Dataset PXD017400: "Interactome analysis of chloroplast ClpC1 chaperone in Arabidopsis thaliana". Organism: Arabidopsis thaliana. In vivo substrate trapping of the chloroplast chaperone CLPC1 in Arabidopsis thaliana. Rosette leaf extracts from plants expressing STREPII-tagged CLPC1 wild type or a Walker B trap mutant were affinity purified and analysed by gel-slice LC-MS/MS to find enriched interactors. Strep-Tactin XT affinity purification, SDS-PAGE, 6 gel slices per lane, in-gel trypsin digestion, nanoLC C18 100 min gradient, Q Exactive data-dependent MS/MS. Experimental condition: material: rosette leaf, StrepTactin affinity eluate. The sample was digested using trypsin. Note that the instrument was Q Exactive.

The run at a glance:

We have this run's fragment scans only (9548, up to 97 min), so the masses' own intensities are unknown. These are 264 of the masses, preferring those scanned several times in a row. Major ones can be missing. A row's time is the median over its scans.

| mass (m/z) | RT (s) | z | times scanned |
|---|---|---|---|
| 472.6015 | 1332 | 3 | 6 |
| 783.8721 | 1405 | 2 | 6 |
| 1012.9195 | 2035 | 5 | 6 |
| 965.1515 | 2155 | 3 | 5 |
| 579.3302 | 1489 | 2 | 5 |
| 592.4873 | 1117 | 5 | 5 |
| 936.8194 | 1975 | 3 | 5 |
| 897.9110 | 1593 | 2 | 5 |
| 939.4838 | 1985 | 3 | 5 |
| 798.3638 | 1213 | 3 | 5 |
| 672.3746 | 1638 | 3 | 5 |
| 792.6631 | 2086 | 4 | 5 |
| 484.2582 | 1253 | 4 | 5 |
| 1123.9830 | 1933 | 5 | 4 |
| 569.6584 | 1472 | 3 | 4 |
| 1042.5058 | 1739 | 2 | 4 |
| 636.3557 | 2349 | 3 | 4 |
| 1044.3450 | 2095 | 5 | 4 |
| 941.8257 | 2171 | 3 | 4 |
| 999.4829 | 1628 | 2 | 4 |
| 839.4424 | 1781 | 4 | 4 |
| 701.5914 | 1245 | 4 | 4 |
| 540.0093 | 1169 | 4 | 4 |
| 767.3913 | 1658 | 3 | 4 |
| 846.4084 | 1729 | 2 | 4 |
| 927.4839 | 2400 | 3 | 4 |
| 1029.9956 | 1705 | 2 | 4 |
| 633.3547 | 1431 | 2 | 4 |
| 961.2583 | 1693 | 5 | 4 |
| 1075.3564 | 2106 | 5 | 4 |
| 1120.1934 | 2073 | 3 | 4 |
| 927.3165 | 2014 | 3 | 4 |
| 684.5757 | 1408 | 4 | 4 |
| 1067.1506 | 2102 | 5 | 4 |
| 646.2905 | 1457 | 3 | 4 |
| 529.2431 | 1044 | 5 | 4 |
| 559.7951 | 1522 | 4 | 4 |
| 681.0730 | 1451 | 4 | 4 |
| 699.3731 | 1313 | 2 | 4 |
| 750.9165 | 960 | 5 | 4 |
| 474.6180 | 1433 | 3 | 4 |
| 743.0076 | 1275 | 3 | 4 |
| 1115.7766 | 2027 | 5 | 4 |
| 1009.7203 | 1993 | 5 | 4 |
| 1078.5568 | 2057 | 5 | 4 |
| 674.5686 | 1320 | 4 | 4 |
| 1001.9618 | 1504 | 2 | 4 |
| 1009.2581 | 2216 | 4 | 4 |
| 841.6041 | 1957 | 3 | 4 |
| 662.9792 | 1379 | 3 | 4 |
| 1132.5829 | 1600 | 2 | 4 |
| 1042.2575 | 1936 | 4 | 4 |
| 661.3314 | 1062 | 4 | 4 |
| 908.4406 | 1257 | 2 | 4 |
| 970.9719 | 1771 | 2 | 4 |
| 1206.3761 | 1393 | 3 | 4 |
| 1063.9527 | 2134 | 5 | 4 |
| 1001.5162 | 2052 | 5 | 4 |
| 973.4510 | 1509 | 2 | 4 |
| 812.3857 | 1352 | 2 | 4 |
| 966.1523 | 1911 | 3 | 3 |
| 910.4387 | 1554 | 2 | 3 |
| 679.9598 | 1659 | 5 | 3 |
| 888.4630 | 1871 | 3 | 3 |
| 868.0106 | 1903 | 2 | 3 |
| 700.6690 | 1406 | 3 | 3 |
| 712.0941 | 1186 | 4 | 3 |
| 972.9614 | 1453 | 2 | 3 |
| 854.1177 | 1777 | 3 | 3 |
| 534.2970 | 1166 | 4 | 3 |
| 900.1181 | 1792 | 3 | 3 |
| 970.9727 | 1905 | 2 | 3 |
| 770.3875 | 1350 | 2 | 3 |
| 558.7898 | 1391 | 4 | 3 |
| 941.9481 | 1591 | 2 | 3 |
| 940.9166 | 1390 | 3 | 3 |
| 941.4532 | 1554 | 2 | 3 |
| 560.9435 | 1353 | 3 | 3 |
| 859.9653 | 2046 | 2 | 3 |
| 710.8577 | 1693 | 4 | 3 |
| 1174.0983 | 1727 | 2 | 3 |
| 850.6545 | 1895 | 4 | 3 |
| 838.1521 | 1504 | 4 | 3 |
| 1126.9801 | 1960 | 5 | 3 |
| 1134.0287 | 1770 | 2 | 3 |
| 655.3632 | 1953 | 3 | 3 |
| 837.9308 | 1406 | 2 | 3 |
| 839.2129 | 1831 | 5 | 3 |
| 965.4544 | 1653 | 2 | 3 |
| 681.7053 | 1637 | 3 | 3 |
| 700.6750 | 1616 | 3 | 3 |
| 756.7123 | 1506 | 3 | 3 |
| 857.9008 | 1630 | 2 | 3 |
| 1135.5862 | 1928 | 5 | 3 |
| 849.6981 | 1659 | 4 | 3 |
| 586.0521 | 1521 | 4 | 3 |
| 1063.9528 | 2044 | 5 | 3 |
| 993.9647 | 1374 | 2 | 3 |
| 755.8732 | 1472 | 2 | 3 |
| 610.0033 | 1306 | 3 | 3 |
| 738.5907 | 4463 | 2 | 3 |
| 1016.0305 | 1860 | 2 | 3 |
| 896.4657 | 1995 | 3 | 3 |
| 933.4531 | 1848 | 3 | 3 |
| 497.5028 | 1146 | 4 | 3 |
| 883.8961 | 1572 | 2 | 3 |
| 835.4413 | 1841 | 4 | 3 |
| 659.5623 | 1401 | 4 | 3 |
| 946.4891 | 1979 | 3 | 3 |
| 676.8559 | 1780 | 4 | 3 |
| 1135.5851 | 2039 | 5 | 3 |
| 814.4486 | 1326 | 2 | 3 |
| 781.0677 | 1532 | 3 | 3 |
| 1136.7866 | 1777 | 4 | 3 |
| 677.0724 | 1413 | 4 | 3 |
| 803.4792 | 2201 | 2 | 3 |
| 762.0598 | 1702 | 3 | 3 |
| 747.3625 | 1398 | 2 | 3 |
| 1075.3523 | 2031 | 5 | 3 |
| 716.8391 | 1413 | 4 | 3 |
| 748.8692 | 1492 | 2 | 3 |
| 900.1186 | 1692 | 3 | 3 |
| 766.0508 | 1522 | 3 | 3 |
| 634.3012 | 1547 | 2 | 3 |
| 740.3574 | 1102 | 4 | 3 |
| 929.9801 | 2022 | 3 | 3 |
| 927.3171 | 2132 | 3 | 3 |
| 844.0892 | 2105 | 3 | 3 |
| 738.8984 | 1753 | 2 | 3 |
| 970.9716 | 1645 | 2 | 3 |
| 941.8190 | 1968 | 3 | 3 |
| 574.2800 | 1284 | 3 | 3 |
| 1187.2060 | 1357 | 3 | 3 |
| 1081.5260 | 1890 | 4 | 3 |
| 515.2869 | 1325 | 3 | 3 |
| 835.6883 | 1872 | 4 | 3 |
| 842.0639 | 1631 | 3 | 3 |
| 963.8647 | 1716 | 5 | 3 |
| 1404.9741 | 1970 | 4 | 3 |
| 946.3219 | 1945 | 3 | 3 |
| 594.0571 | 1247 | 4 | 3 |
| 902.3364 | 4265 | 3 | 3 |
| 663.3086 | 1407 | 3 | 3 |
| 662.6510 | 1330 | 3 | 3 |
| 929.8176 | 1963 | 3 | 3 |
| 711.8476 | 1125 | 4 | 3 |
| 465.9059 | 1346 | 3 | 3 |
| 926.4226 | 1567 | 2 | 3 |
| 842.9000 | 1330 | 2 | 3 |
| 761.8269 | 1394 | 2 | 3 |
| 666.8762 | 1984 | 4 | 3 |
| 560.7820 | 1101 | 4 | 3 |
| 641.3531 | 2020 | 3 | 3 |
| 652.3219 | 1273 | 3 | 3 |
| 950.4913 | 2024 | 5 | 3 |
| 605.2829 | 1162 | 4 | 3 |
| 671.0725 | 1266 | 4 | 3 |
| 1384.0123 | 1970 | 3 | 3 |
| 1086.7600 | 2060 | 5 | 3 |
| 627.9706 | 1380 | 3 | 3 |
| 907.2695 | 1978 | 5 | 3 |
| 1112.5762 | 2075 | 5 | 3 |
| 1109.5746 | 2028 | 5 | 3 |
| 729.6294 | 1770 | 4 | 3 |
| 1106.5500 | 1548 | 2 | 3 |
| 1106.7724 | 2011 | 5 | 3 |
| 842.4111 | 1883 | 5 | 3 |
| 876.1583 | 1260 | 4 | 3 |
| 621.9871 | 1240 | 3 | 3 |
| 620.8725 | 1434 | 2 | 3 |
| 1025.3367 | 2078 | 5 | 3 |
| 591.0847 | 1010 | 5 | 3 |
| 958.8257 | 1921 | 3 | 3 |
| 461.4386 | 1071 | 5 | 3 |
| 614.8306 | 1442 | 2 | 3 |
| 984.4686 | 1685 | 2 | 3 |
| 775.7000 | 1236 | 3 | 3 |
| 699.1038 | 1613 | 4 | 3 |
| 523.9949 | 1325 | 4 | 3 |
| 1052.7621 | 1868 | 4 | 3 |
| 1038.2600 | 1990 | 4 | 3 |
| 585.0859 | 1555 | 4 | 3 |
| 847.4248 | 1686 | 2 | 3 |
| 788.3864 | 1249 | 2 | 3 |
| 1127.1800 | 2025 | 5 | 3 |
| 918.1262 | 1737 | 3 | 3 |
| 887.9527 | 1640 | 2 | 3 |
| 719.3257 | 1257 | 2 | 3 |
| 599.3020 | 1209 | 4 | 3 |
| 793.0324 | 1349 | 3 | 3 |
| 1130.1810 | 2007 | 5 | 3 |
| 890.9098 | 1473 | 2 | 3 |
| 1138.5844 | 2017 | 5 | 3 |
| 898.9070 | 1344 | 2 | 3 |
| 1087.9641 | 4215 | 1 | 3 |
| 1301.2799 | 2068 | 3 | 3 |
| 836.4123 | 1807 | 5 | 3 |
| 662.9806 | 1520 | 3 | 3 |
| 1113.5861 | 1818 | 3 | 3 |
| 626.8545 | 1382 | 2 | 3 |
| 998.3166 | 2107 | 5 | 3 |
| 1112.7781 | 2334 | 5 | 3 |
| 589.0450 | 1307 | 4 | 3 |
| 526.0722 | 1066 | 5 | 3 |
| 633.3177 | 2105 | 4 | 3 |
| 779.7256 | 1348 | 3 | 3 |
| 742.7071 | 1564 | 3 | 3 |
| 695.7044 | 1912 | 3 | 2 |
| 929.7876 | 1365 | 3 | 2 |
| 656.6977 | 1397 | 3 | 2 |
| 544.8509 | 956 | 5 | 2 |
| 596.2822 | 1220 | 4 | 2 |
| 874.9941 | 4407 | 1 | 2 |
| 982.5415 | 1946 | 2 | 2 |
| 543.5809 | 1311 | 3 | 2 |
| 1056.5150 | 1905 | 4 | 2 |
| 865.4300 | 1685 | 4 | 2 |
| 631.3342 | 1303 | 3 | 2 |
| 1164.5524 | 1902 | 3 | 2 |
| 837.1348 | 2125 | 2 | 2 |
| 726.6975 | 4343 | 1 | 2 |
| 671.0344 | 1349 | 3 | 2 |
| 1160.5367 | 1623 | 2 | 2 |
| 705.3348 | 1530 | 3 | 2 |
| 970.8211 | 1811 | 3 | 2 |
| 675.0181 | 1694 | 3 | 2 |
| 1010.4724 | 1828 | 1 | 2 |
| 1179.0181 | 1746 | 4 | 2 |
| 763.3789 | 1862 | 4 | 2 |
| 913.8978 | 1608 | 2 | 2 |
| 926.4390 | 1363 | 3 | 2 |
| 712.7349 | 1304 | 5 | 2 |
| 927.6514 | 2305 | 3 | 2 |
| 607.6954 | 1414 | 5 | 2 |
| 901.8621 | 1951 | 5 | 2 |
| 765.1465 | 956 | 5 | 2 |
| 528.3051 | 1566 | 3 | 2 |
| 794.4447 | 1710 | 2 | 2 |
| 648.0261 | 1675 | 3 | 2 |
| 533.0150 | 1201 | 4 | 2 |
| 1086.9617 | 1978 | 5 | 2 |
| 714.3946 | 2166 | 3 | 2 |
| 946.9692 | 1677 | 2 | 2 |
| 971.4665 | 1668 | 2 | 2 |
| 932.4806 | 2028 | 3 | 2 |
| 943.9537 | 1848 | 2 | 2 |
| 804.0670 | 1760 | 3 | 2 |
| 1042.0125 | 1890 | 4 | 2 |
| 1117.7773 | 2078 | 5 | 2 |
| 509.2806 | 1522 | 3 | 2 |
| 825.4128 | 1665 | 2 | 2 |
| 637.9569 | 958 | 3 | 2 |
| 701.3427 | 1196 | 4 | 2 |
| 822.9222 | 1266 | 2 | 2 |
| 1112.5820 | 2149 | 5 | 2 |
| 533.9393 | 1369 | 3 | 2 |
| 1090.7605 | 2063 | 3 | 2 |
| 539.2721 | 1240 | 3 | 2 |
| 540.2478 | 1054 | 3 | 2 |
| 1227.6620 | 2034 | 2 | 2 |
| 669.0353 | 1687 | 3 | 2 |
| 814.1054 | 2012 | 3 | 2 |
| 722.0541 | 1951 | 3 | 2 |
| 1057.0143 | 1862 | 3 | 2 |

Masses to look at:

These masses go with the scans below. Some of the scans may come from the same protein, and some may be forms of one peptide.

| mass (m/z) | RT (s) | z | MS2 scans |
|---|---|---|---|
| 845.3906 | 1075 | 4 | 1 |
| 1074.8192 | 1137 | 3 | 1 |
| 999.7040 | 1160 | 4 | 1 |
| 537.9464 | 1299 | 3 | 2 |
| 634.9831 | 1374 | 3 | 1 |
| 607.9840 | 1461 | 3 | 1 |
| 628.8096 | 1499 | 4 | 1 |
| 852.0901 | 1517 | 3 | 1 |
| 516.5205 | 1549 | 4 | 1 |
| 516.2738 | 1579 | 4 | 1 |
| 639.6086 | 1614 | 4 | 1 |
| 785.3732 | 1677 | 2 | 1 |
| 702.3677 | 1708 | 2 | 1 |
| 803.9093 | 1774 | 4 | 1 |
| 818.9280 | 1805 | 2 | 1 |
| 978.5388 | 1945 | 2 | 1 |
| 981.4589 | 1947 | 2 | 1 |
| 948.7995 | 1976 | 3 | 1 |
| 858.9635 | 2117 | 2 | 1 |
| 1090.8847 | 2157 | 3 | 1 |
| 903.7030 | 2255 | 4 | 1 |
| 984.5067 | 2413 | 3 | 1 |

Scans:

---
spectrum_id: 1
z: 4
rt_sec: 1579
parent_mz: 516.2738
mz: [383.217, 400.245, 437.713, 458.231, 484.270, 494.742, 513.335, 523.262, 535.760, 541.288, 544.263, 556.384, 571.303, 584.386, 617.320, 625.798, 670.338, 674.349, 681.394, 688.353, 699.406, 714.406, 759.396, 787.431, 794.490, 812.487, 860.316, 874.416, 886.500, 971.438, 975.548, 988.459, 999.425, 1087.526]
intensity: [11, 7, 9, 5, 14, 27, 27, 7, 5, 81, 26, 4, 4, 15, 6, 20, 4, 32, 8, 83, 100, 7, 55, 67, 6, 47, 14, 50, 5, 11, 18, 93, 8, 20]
Suggested sequence: KLASLADLYVNDAFGTAHR (99%)
From: Phosphoglycerate kinase 1, chloroplastic (PGK1, Q9LD57) (or a close relative)
Ions assigned: 699.406 b7, 988.459 y9, 688.353 y6, 541.288 y5, 759.396 y7, 874.416 y8, 812.487 b8, 494.742 y9^2+, 513.335 b5, 544.263 y10^2+, 625.798 y11^2+, 1087.526 y10, 975.548 b9, 584.386 b6, 484.270 y4, 383.217 y3, 971.438 y9-NH3, 437.713 y8^2+, 681.394 b7-H2O, 794.490 b8-H2O, 535.760 y10-NH3^2+, 670.338 y6-H2O, 556.384 a6

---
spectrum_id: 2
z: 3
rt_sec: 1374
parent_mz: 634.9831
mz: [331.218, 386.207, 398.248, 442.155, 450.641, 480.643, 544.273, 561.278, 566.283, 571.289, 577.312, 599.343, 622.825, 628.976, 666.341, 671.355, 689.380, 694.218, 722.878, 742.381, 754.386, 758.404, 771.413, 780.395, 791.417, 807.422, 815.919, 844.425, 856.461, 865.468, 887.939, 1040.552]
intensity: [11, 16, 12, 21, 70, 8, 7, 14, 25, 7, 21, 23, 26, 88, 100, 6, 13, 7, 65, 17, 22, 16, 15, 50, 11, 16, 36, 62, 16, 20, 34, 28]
Suggested sequence: QSGADISISC[+57.0215]IPIDDRR (99%)
From: Glucose-1-phosphate adenylyltransferase large subunit 1, chloroplastic (ADG2, P55229)
Ions assigned: 666.341 y11^2+, 628.976 precursor-H2O^3+, 722.878 y12^2+, 844.425 y15^2+, 780.395 y13^2+, 815.919 y14^2+, 887.939 y16^2+, 622.825 y10^2+, 566.283 y9^2+, 754.386 b8-H2O, 442.155 b5-NH3, 386.207 y6^2+, 771.413 y6, 561.278 y4, 331.218 y2

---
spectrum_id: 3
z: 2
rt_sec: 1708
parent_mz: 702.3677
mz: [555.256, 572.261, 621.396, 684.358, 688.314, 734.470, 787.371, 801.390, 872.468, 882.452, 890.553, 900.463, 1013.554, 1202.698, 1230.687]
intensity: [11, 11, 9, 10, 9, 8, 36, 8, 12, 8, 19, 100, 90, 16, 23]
Suggested sequence: SKDIEDVLILSGD (85%); something unlisted (15%)
From: Glucose-1-phosphate adenylyltransferase large subunit 1, chloroplastic (ADG2, P55229)
Ions assigned: 900.463 b8, 1013.554 b9, 787.371 b7, 872.468 a8, 688.314 b6, 882.452 b8-H2O

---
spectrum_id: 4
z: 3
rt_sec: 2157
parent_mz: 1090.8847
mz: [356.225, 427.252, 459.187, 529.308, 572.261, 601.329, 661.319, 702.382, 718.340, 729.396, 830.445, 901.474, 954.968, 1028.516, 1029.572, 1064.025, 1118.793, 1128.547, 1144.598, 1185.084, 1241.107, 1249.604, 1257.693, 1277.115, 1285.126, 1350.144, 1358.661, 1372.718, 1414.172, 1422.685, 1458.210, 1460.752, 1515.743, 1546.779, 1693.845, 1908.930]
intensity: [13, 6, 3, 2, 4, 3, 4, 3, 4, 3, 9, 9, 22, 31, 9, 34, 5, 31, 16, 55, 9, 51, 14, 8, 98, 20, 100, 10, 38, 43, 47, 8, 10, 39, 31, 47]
Suggested sequence: LELAQFAELEAFSQFSSDLDKATQNQLAR (99%)
From: ATP synthase subunit alpha, chloroplastic (atpA, P56757)
Ions assigned: 1358.661 y24^2+, 1285.126 y23^2+, 1185.084 y21^2+, 1249.604 y22^2+, 1908.930 y17, 1458.210 y26^2+, 1422.685 y25^2+, 1546.779 y14, 1414.172 y25-NH3^2+, 1064.025 y19^2+, 1693.845 y15, 1128.547 y20^2+, 1028.516 y18^2+, 954.968 y17^2+, 1350.144 y24-NH3^2+, 1144.598 b10, 1257.693 y11, 356.225 b3, 1372.718 y12, 1241.107 y22-NH3^2+, 901.474 y8, 830.445 y7, 1029.572 y9, 427.252 b4, 702.382 b6, 729.396 y6

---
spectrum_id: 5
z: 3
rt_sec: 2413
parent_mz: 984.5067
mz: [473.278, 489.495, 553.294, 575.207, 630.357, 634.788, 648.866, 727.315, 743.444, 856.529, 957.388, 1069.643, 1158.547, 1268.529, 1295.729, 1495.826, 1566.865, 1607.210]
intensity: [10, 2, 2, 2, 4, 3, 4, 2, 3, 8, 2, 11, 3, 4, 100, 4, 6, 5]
Suggested sequence: ADDC[+57.0215]IGPEVESLVASLPEGGVLLLENVR (90%)
From: Phosphoglycerate kinase 1, chloroplastic (PGK1, Q9LD57)
Ions assigned: 1295.729 y12, 1069.643 y10, 856.529 y7, 1566.865 y15, 630.357 y5, 1495.826 y14, 1268.529 b12-H2O, 743.444 y6, 957.388 b9, 575.207 b5, 553.294 int(PEGGVL)

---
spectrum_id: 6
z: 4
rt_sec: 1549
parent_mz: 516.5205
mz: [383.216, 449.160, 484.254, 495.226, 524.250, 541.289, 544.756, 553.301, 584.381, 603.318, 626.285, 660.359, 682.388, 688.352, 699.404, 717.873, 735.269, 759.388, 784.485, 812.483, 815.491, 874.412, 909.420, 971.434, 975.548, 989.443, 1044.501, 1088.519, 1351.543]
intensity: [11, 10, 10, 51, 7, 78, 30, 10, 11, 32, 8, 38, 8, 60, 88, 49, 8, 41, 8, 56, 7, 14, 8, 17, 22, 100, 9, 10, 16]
Against scan 1, the neutral mass is about 0.99 Da heavier. The peaks in common include that scan's b7, b8, b9, y3, y5, y6, y7 and y8. Moved by the same mass, divided by the ion's charge: that scan's y9 to 989.443, y9^2+ to 495.226, y10 to 1088.519, y10^2+ to 544.756, y11^2+ to 626.285.
Suggested sequence: KLASLADLYVN[+0.9840]DAFGTAHR (99%)
From: Phosphoglycerate kinase 1, chloroplastic (PGK1, Q9LD57) (or a close relative)
Ions assigned: 989.443 y9, 699.404 b7, 541.289 y5, 688.352 y6, 812.483 b8, 495.226 y9^2+, 759.388 y7, 544.756 y10^2+, 975.548 b9, 971.434 y9-H2O, 874.412 y8, 584.381 b6, 383.216 y3, 1088.519 y10, 484.254 y4, 682.388 b7-NH3, 626.285 y11^2+, 524.250 y5-NH3

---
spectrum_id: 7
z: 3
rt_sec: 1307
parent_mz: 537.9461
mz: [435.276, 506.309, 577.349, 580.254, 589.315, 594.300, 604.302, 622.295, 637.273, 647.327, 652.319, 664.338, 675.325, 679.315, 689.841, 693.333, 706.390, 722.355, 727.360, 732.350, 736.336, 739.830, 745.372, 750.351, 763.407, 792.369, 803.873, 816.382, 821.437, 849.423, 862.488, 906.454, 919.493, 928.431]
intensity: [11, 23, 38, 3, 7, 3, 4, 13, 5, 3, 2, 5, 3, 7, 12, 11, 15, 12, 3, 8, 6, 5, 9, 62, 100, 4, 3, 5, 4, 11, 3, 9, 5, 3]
Suggested sequence: IGHGEGAAGVGEAALFR (99%)
From: Nucleolin (At1g65090, F4I9U3)
Ions assigned: 763.407 y7, 750.351 b9, 577.349 y5, 506.309 y4, 706.390 y6, 622.295 b7, 722.355 a9, 435.276 y3, 849.423 b10, 693.333 b8, 906.454 b11, 732.350 b9-H2O, 919.493 y9, 594.300 a7, 675.325 b8-H2O, 862.488 y8

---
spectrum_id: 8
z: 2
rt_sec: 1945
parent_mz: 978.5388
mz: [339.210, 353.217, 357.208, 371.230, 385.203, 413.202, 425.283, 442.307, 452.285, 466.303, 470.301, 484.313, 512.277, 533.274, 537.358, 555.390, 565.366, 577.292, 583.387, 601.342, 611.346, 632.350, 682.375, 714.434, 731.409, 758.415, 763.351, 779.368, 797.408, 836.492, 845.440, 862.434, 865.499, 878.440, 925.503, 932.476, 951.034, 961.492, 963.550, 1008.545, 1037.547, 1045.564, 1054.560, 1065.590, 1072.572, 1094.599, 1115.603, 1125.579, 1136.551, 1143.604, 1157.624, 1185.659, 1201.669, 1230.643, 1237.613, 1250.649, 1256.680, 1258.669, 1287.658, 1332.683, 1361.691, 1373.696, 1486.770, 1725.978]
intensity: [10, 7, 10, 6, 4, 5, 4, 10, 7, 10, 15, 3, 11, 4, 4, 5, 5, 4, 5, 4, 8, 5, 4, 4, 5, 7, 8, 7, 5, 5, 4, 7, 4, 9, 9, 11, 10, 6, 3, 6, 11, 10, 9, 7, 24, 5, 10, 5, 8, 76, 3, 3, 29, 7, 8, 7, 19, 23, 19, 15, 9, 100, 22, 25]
Suggested sequence: GVSLLLPTDVVVADKFAPD (90%)
From: Phosphoglycerate kinase 1, chloroplastic (PGK1, Q9LD57)
Ions assigned: 1373.696 y13, 1725.978 b17, 1486.770 y14, 470.301 b5, 357.208 b4, 763.351 y7, 862.434 y8, 452.285 b5-H2O, 961.492 y9, 413.202 int(PTDV), 583.387 b6, 565.366 b6-H2O, 577.292 y5

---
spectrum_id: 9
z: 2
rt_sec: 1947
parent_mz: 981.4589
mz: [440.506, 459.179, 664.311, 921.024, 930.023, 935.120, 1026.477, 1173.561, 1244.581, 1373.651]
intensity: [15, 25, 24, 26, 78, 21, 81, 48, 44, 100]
Suggested sequence: QFAELEAFSQFSSDLDK (90%)
From: ATP synthase subunit alpha, chloroplastic (atpA, P56757)
Ions assigned: 1026.477 y9, 1173.561 y10, 1244.581 y11, 459.179 b4-NH3, 664.311 y6

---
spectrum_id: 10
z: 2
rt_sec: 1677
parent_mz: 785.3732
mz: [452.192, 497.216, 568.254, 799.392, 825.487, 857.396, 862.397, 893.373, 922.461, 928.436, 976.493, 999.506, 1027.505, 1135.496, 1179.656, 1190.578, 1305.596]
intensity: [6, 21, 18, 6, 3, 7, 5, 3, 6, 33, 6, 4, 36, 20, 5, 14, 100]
Suggested sequence: AVLERDDEVYDVF (85%); something unlisted (15%)
From: UDP-glycosyltransferase 88A1 (UGT88A1, Q9LK73)
Ions assigned: 1305.596 b11, 1027.505 b9, 928.436 b8, 1190.578 b10, 799.392 b7, 999.506 a9

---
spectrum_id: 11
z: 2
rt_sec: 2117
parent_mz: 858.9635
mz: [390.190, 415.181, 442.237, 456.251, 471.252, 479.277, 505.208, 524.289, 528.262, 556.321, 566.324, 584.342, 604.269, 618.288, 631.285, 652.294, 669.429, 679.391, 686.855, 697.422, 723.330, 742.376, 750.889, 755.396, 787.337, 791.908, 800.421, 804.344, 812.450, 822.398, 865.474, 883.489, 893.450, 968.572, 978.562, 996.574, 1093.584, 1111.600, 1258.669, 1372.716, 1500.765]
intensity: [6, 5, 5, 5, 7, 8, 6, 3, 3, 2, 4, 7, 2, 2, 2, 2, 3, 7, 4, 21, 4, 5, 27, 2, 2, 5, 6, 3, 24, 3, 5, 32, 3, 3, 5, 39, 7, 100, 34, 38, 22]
Suggested sequence: KLNDLLDALDFNQVV (99%)
From: DEAD-box ATP-dependent RNA helicase 56 (RH56, Q9LFN6) (or a close relative)
Ions assigned: 1111.600 b10, 996.574 b9, 1372.716 b12, 1258.669 b11, 883.489 b8, 750.889 b13^2+, 812.450 b7, 1500.765 b13, 697.422 b6, 584.342 b5, 471.252 b4, 1093.584 b10-H2O, 505.208 int(DFNQ), 800.421 b14^2+, 791.908 b14-NH3^2+, 865.474 b8-H2O, 442.237 y4-NH3, 742.376 b13-NH3^2+, 978.562 b9-H2O, 415.181 int(DALD), 686.855 b12^2+, 566.324 b5-H2O, 669.429 a6, 968.572 a9

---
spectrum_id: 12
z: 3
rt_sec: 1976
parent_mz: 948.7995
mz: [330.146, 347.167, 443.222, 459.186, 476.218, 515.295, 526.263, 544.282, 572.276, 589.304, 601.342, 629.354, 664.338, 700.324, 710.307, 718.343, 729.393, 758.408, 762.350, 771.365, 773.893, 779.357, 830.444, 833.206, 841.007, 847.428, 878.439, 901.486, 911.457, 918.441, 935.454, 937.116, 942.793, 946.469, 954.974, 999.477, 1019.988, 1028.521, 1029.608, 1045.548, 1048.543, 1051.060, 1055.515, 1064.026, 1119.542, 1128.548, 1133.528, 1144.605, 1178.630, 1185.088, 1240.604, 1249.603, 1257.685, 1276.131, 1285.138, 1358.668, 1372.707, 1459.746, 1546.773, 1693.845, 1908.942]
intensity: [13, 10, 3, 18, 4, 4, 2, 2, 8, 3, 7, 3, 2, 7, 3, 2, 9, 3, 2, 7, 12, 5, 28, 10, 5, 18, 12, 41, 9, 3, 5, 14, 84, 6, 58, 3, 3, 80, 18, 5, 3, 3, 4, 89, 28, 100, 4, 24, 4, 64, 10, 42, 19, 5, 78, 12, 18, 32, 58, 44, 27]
Relative to scan 4, the neutral mass is about 426.26 Da lighter. Recurring here: scan 4's y17^2+, y18^2+, y19^2+, y20^2+, y21^2+, y22^2+, y23^2+ and y24^2+. Shifted by that mass: scan 4's b10 to 718.343 (b6 here).
Suggested sequence: QFAELEAFSQFSSDLDKATQNQLAR (99%)
From: ATP synthase subunit alpha, chloroplastic (atpA, P56757)
Ions assigned: 1128.548 y20^2+, 1064.026 y19^2+, 942.793 precursor-H2O^3+, 1028.521 y18^2+, 1285.138 y23^2+, 1185.088 y21^2+, 954.974 y17^2+, 1546.773 y14, 1693.845 y15, 1249.603 y22^2+, 901.486 y8, 1459.746 y13, 1119.542 y20-H2O^2+, 830.444 y7, 1908.942 y17, 1144.605 y10, 1257.685 y11, 847.428 y15^2+, 459.186 b4-NH3, 1372.707 y12, 330.146 b3-NH3, 773.893 y14^2+, 1358.668 y24^2+, 1240.604 y22-H2O^2+, 347.167 b3, 729.393 y6, 911.457 y16^2+, 572.276 b5-NH3, 601.342 y5, 700.324 b6-H2O, 771.365 b7-H2O, 946.469 y17-NH3^2+, 1276.131 y23-H2O^2+, 1133.528 b10-H2O, 1055.515 y19-NH3^2+, 476.218 b4, 515.295 y9^2+, 918.441 b8-H2O, 1019.988 y18-NH3^2+, 629.354 y11^2+, 999.477 b18-NH3^2+, 589.304 b5, 718.343 b6

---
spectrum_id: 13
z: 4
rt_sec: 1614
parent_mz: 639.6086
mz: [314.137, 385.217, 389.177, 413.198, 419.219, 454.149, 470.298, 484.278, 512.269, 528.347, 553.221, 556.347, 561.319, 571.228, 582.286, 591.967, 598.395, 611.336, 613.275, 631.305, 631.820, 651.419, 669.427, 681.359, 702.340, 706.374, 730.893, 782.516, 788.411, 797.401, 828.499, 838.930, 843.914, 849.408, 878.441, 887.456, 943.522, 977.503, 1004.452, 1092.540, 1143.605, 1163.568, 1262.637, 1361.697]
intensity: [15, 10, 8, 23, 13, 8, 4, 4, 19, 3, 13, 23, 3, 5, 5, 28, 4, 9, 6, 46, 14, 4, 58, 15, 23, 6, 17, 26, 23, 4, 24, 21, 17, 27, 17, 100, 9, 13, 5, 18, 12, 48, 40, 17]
Suggested sequence: AKGVSLLLPTDVVVADKFAPDANSK (99%)
From: Phosphoglycerate kinase 1, chloroplastic (PGK1, Q9LD57)
Ions assigned: 887.456 y17^2+, 669.427 b7, 1163.568 y11, 631.305 y6, 1262.637 y12, 591.967 y17^3+, 849.408 y8, 782.516 b8, 702.340 y7, 788.411 y15^2+, 556.347 b6, 838.930 y16^2+, 512.269 int(PTDVV), 1092.540 y10, 878.441 y17-H2O^2+, 1361.697 y13, 730.893 y14^2+, 314.137 int(PTD), 681.359 y13^2+, 631.820 y12^2+, 977.503 y9, 419.219 y4, 611.336 int(PTDVVV), 582.286 y11^2+, 651.419 b7-H2O, 528.347 a6

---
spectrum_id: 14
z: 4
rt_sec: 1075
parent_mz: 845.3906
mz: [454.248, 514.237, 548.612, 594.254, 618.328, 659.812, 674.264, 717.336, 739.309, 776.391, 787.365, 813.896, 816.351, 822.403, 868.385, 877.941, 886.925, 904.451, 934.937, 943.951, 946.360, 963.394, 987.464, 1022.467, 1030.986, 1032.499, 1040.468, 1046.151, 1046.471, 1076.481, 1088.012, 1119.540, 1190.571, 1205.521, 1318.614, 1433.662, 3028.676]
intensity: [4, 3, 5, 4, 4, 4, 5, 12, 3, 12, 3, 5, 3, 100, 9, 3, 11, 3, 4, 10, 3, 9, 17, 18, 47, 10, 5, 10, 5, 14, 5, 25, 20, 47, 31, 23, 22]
Suggested sequence: IETSTGKDDEEISSNEPIDQASGAQGTGEEKR (90%)
From: Nucleolin (At1g65090, F4I9U3)
Ions assigned: 822.403 y16^2+, 1205.521 b11, 1030.986 y20^2+, 1318.614 b12, 1119.540 y11, 1433.662 y14, 1190.571 y12, 1022.467 b19-NH3^2+, 987.464 y19^2+, 1076.481 b10, 776.391 y7, 717.336 y14^2+, 886.925 y17^2+, 1032.499 y10, 943.951 y18^2+, 1046.151 y30^3+, 868.385 b16^2+, 548.612 y16^3+, 813.896 y16-NH3^2+, 659.812 b12^2+, 618.328 y5, 934.937 y18-H2O^2+, 594.254 b11-H2O^2+, 904.451 y8

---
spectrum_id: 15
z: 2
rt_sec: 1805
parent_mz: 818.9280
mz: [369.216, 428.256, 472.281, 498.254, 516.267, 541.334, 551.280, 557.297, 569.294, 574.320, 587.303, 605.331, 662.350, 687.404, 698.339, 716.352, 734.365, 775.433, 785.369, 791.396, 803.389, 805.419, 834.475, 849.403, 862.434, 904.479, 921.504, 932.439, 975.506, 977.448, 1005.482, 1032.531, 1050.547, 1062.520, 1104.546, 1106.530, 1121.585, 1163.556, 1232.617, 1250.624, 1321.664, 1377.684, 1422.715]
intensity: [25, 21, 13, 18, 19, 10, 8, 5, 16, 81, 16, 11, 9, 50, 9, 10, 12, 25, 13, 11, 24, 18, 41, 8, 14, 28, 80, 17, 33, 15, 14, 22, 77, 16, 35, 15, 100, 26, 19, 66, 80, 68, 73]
Suggested sequence: TLTAEAESFLKEGIQ (99%)
From: ATP synthase subunit alpha, chloroplastic (atpA, P56757)
Ions assigned: 1121.585 y10, 574.320 y5, 921.504 y8, 1321.664 y12, 1050.547 y9, 1422.715 y13, 1377.684 b13, 1250.624 y11, 687.404 y6, 834.475 y7, 904.479 y8-NH3, 369.216 b4-H2O, 1032.531 y9-H2O, 1232.617 y11-H2O, 516.267 b5, 498.254 b5-H2O, 932.439 b9-H2O, 587.303 b6, 569.294 b6-H2O, 785.369 b8-H2O, 716.352 b7, 698.339 b7-H2O, 557.297 y5-NH3

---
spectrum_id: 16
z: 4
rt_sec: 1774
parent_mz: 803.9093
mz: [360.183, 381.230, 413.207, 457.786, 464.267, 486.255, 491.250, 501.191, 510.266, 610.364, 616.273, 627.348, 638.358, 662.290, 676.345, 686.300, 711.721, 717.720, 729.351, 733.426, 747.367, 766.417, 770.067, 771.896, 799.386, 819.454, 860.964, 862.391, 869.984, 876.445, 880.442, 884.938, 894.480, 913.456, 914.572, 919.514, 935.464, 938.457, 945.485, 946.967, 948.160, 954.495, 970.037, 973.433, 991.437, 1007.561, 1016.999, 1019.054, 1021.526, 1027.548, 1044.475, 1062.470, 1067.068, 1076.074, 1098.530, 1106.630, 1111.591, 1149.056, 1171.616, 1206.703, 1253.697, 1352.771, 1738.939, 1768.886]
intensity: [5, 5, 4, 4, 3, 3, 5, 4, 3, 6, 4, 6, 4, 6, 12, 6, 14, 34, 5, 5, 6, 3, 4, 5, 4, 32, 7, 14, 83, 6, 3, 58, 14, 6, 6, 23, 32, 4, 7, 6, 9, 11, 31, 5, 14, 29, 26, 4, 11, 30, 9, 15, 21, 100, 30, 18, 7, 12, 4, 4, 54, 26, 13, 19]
Suggested sequence: ITFEGQADEAPDTVTGDIVFVLQQKEHPK (99%)
From: Chaperone protein dnaJ 3 (ATJ3, Q94AW8)
Ions assigned: 1076.074 y19^2+, 869.984 y15^2+, 1253.697 y10, 717.720 y19^3+, 819.454 y14^2+, 970.037 y17^2+, 1027.548 y18^2+, 1007.561 y8, 1352.771 y11, 919.514 y16^2+, 1067.068 y19-H2O^2+, 1106.630 y9, 1062.470 b10, 862.391 b8, 991.437 b9, 894.480 y7, 1738.939 y15, 1044.475 b10-H2O, 1111.591 y20^2+, 860.964 y15-H2O^2+, 627.348 y10^2+, 747.367 b7, 381.230 y3, 729.351 b7-H2O, 491.250 b4, 973.433 b9-H2O, 733.426 y12^2+, 638.358 y5, 766.417 y6, 510.266 y4

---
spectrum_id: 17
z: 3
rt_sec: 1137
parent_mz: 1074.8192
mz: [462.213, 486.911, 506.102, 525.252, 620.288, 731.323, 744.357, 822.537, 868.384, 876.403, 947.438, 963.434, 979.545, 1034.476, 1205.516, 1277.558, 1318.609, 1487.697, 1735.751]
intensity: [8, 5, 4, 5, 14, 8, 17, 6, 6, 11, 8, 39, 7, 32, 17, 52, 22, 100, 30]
Against scan 14, the neutral mass is about 156.10 Da lighter. Recurring here: scan 14's b11, b12 and b16^2+. Shifted by that mass: that scan's y7 to 620.288 (y6 here), y10 to 876.403 (y9 here), y11 to 963.434 (y10 here), y12 to 1034.476 (y11 here), y14 to 1277.558 (y13 here).
Suggested sequence: IETSTGKDDEEISSNEPIDQASGAQGTGEEK (90%)
From: Nucleolin (At1g65090, F4I9U3)
Ions assigned: 1487.697 y15, 1277.558 y13, 963.434 y10, 1034.476 y11, 1735.751 b16, 1318.609 b12, 1205.516 b11, 744.357 y15^2+, 620.288 y6, 876.403 y9, 462.213 y4, 947.438 b9, 731.323 y7-NH3, 868.384 b16^2+

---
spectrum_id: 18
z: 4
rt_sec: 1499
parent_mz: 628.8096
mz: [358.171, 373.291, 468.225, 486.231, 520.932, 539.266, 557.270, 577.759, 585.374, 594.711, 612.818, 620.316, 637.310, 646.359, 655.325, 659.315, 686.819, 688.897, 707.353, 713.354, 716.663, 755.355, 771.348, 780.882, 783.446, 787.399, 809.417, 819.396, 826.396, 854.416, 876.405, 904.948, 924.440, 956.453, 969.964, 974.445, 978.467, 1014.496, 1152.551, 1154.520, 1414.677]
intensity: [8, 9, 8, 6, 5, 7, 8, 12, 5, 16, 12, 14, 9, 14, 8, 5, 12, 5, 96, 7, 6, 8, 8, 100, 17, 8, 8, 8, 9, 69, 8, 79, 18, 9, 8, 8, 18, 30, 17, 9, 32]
Suggested sequence: AGATGQAFTFFGDQDSKHASDLIK (90%)
From: DEAD-box ATP-dependent RNA helicase 14 (RH14, Q8H136)
Ions assigned: 780.882 y14^2+, 707.353 y13^2+, 904.948 y16^2+, 854.416 y15^2+, 978.467 y17^2+, 783.446 y7, 612.818 y11-NH3^2+, 969.964 y17-NH3^2+, 358.171 b5, 468.225 b6-H2O, 557.270 b7, 539.266 b7-H2O, 486.231 b6, 520.932 y14^3+

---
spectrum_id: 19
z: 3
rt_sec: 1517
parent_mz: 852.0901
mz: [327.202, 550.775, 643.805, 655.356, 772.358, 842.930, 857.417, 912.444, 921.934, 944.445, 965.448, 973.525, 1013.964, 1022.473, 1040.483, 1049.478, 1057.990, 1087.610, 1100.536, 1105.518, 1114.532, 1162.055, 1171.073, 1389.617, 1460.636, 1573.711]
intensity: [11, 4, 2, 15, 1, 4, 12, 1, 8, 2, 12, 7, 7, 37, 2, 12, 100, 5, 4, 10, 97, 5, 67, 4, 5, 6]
Suggested sequence: NVIIANSEGIQEADRSSDGFYIR (99%)
From: Glucose-1-phosphate adenylyltransferase large subunit 1, chloroplastic (ADG2, P55229)
Ions assigned: 1057.990 y19^2+, 1114.532 y20^2+, 1171.073 y21^2+, 1022.473 y18^2+, 655.356 y5, 1049.478 y19-NH3^2+, 857.417 y7, 965.448 y17^2+, 327.202 b3, 1105.518 y20-H2O^2+, 921.934 y16^2+, 1013.964 y18-NH3^2+, 550.775 y9^2+, 643.805 y11^2+, 944.445 y8, 772.358 y13^2+

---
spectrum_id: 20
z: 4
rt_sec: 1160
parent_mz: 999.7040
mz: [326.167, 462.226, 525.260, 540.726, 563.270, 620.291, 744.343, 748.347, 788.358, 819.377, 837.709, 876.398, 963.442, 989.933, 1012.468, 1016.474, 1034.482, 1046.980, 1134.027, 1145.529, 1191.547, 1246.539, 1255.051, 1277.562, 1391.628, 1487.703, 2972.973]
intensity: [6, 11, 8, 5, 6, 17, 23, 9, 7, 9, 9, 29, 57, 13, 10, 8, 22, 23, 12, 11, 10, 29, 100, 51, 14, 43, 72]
Relative to scan 17, this peptide measures about 773.35 Da heavier. Recurring here: scan 17's y6, y9, y10, y11, y13, y15 and y15^2+. Shifted by that mass, divided by the ion's charge: scan 17's b16^2+ to 1255.051 (b24^2+ here).
Suggested sequence: EGETGATKIETSTGKDDEEISSNEPIDQASGAQGTGEEK (90%)
From: Nucleolin (At1g65090, F4I9U3)
Ions assigned: 1255.051 b24^2+, 963.442 y10, 1277.562 y13, 1487.703 y15, 876.398 y9, 1246.539 b24-NH3^2+, 744.343 y15^2+, 1034.482 y11, 620.291 y6, 989.933 b19^2+, 462.226 y4, 1145.529 y12-NH3, 748.347 y7, 819.377 y8, 1016.474 b10, 563.270 y5

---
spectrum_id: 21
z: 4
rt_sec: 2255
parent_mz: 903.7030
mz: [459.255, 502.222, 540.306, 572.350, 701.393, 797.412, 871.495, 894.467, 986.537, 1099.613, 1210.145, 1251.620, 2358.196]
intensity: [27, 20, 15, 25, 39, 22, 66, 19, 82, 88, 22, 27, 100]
Suggested sequence: QSQSAPLTVEEQIMTIYTGTNGYLDGLEIGQVR (60%); something unlisted (40%)
From: ATP synthase subunit alpha, chloroplastic (atpA, P56757), if the peptide is right
Ions assigned: 1099.613 y10, 986.537 y9, 871.495 y8, 701.393 y6, 572.350 y5, 502.222 b5, 894.467 b9-H2O, 540.306 int(PLTVE)

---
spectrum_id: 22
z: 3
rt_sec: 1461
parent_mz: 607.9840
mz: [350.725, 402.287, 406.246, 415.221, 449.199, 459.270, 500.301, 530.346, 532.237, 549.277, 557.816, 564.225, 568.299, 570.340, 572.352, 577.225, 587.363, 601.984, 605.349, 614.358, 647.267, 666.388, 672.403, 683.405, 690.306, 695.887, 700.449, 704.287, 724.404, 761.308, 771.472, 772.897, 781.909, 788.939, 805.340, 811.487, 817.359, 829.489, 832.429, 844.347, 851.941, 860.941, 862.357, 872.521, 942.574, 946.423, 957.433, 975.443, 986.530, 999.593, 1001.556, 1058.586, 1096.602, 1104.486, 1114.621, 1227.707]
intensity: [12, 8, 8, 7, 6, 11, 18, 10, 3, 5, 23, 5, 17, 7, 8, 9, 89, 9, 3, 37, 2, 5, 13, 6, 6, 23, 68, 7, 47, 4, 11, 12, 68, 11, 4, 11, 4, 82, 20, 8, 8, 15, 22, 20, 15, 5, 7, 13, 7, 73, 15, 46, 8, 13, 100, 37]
Suggested sequence: none found

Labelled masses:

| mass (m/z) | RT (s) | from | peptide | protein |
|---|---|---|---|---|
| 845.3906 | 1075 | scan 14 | IETSTGKDDEEISSNEPIDQASGAQGTGEEKR | Nucleolin (F4I9U3) |
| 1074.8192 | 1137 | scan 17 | IETSTGKDDEEISSNEPIDQASGAQGTGEEK | Nucleolin (F4I9U3) |
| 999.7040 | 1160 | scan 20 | EGETGATKIETSTGKDDEEISSNEPIDQASGAQGTGEEK | Nucleolin (F4I9U3) |
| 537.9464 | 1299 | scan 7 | IGHGEGAAGVGEAALFR | Nucleolin (F4I9U3) |
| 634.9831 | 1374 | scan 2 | QSGADISISC[+57.0215]IPIDDRR | ADG2 |
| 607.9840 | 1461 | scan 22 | unassigned | - |
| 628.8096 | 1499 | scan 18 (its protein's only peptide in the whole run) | AGATGQAFTFFGDQDSKHASDLIK | RH14 (rests on one peptide) |
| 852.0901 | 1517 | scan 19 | NVIIANSEGIQEADRSSDGFYIR | ADG2 |
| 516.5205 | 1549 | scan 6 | KLASLADLYVN[+0.9840]DAFGTAHR | PGK1 (or a close relative) |
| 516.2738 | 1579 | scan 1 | KLASLADLYVNDAFGTAHR | PGK1 (or a close relative) |
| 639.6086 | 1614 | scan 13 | AKGVSLLLPTDVVVADKFAPDANSK | PGK1 |
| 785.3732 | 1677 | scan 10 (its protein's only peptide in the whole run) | AVLERDDEVYDVF | UGT88A1 (rests on one peptide) |
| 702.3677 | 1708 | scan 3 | SKDIEDVLILSGD | ADG2 |
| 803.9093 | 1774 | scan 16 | ITFEGQADEAPDTVTGDIVFVLQQKEHPK | ATJ3 |
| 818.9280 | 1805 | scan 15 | TLTAEAESFLKEGIQ | atpA |
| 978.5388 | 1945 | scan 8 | GVSLLLPTDVVVADKFAPD | PGK1 |
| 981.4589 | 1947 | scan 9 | QFAELEAFSQFSSDLDK | atpA |
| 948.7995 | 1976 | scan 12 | QFAELEAFSQFSSDLDKATQNQLAR | atpA |
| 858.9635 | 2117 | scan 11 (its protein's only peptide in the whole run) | KLNDLLDALDFNQVV | RH56 (or a close relative) (rests on one peptide) |
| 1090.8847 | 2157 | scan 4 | LELAQFAELEAFSQFSSDLDKATQNQLAR | atpA |
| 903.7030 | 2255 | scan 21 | QSQSAPLTVEEQIMTIYTGTNGYLDGLEIGQVR (uncertain) | atpA, if the peptide is right |
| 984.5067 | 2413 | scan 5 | ADDC[+57.0215]IGPEVESLVASLPEGGVLLLENVR | PGK1 |

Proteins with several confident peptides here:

- Scans 1, 5, 6, 8 and 13: 4 peptides of Phosphoglycerate kinase 1, chloroplastic (PGK1, Q9LD57). These scans cover residues 170-197, 212-230 and 335-359 of its 481 residues. 1 of the peptides could also come from a close relative.
- Scans 2, 3 and 19: 3 peptides of Glucose-1-phosphate adenylyltransferase large subunit 1, chloroplastic (ADG2, P55229). These scans cover residues 206-218, 234-250 and 482-504 of its 522 residues.
- Scans 4, 9, 12 and 15: 4 peptides of ATP synthase subunit alpha, chloroplastic (atpA, P56757). These scans cover residues 385-413 and 481-495 of its 507 residues. Scan 21 may belong here too.
- Scans 7, 14, 17 and 20: 4 peptides of Nucleolin (At1g65090, F4I9U3). These scans cover residues 105-121 and 192-231 of its 379 residues.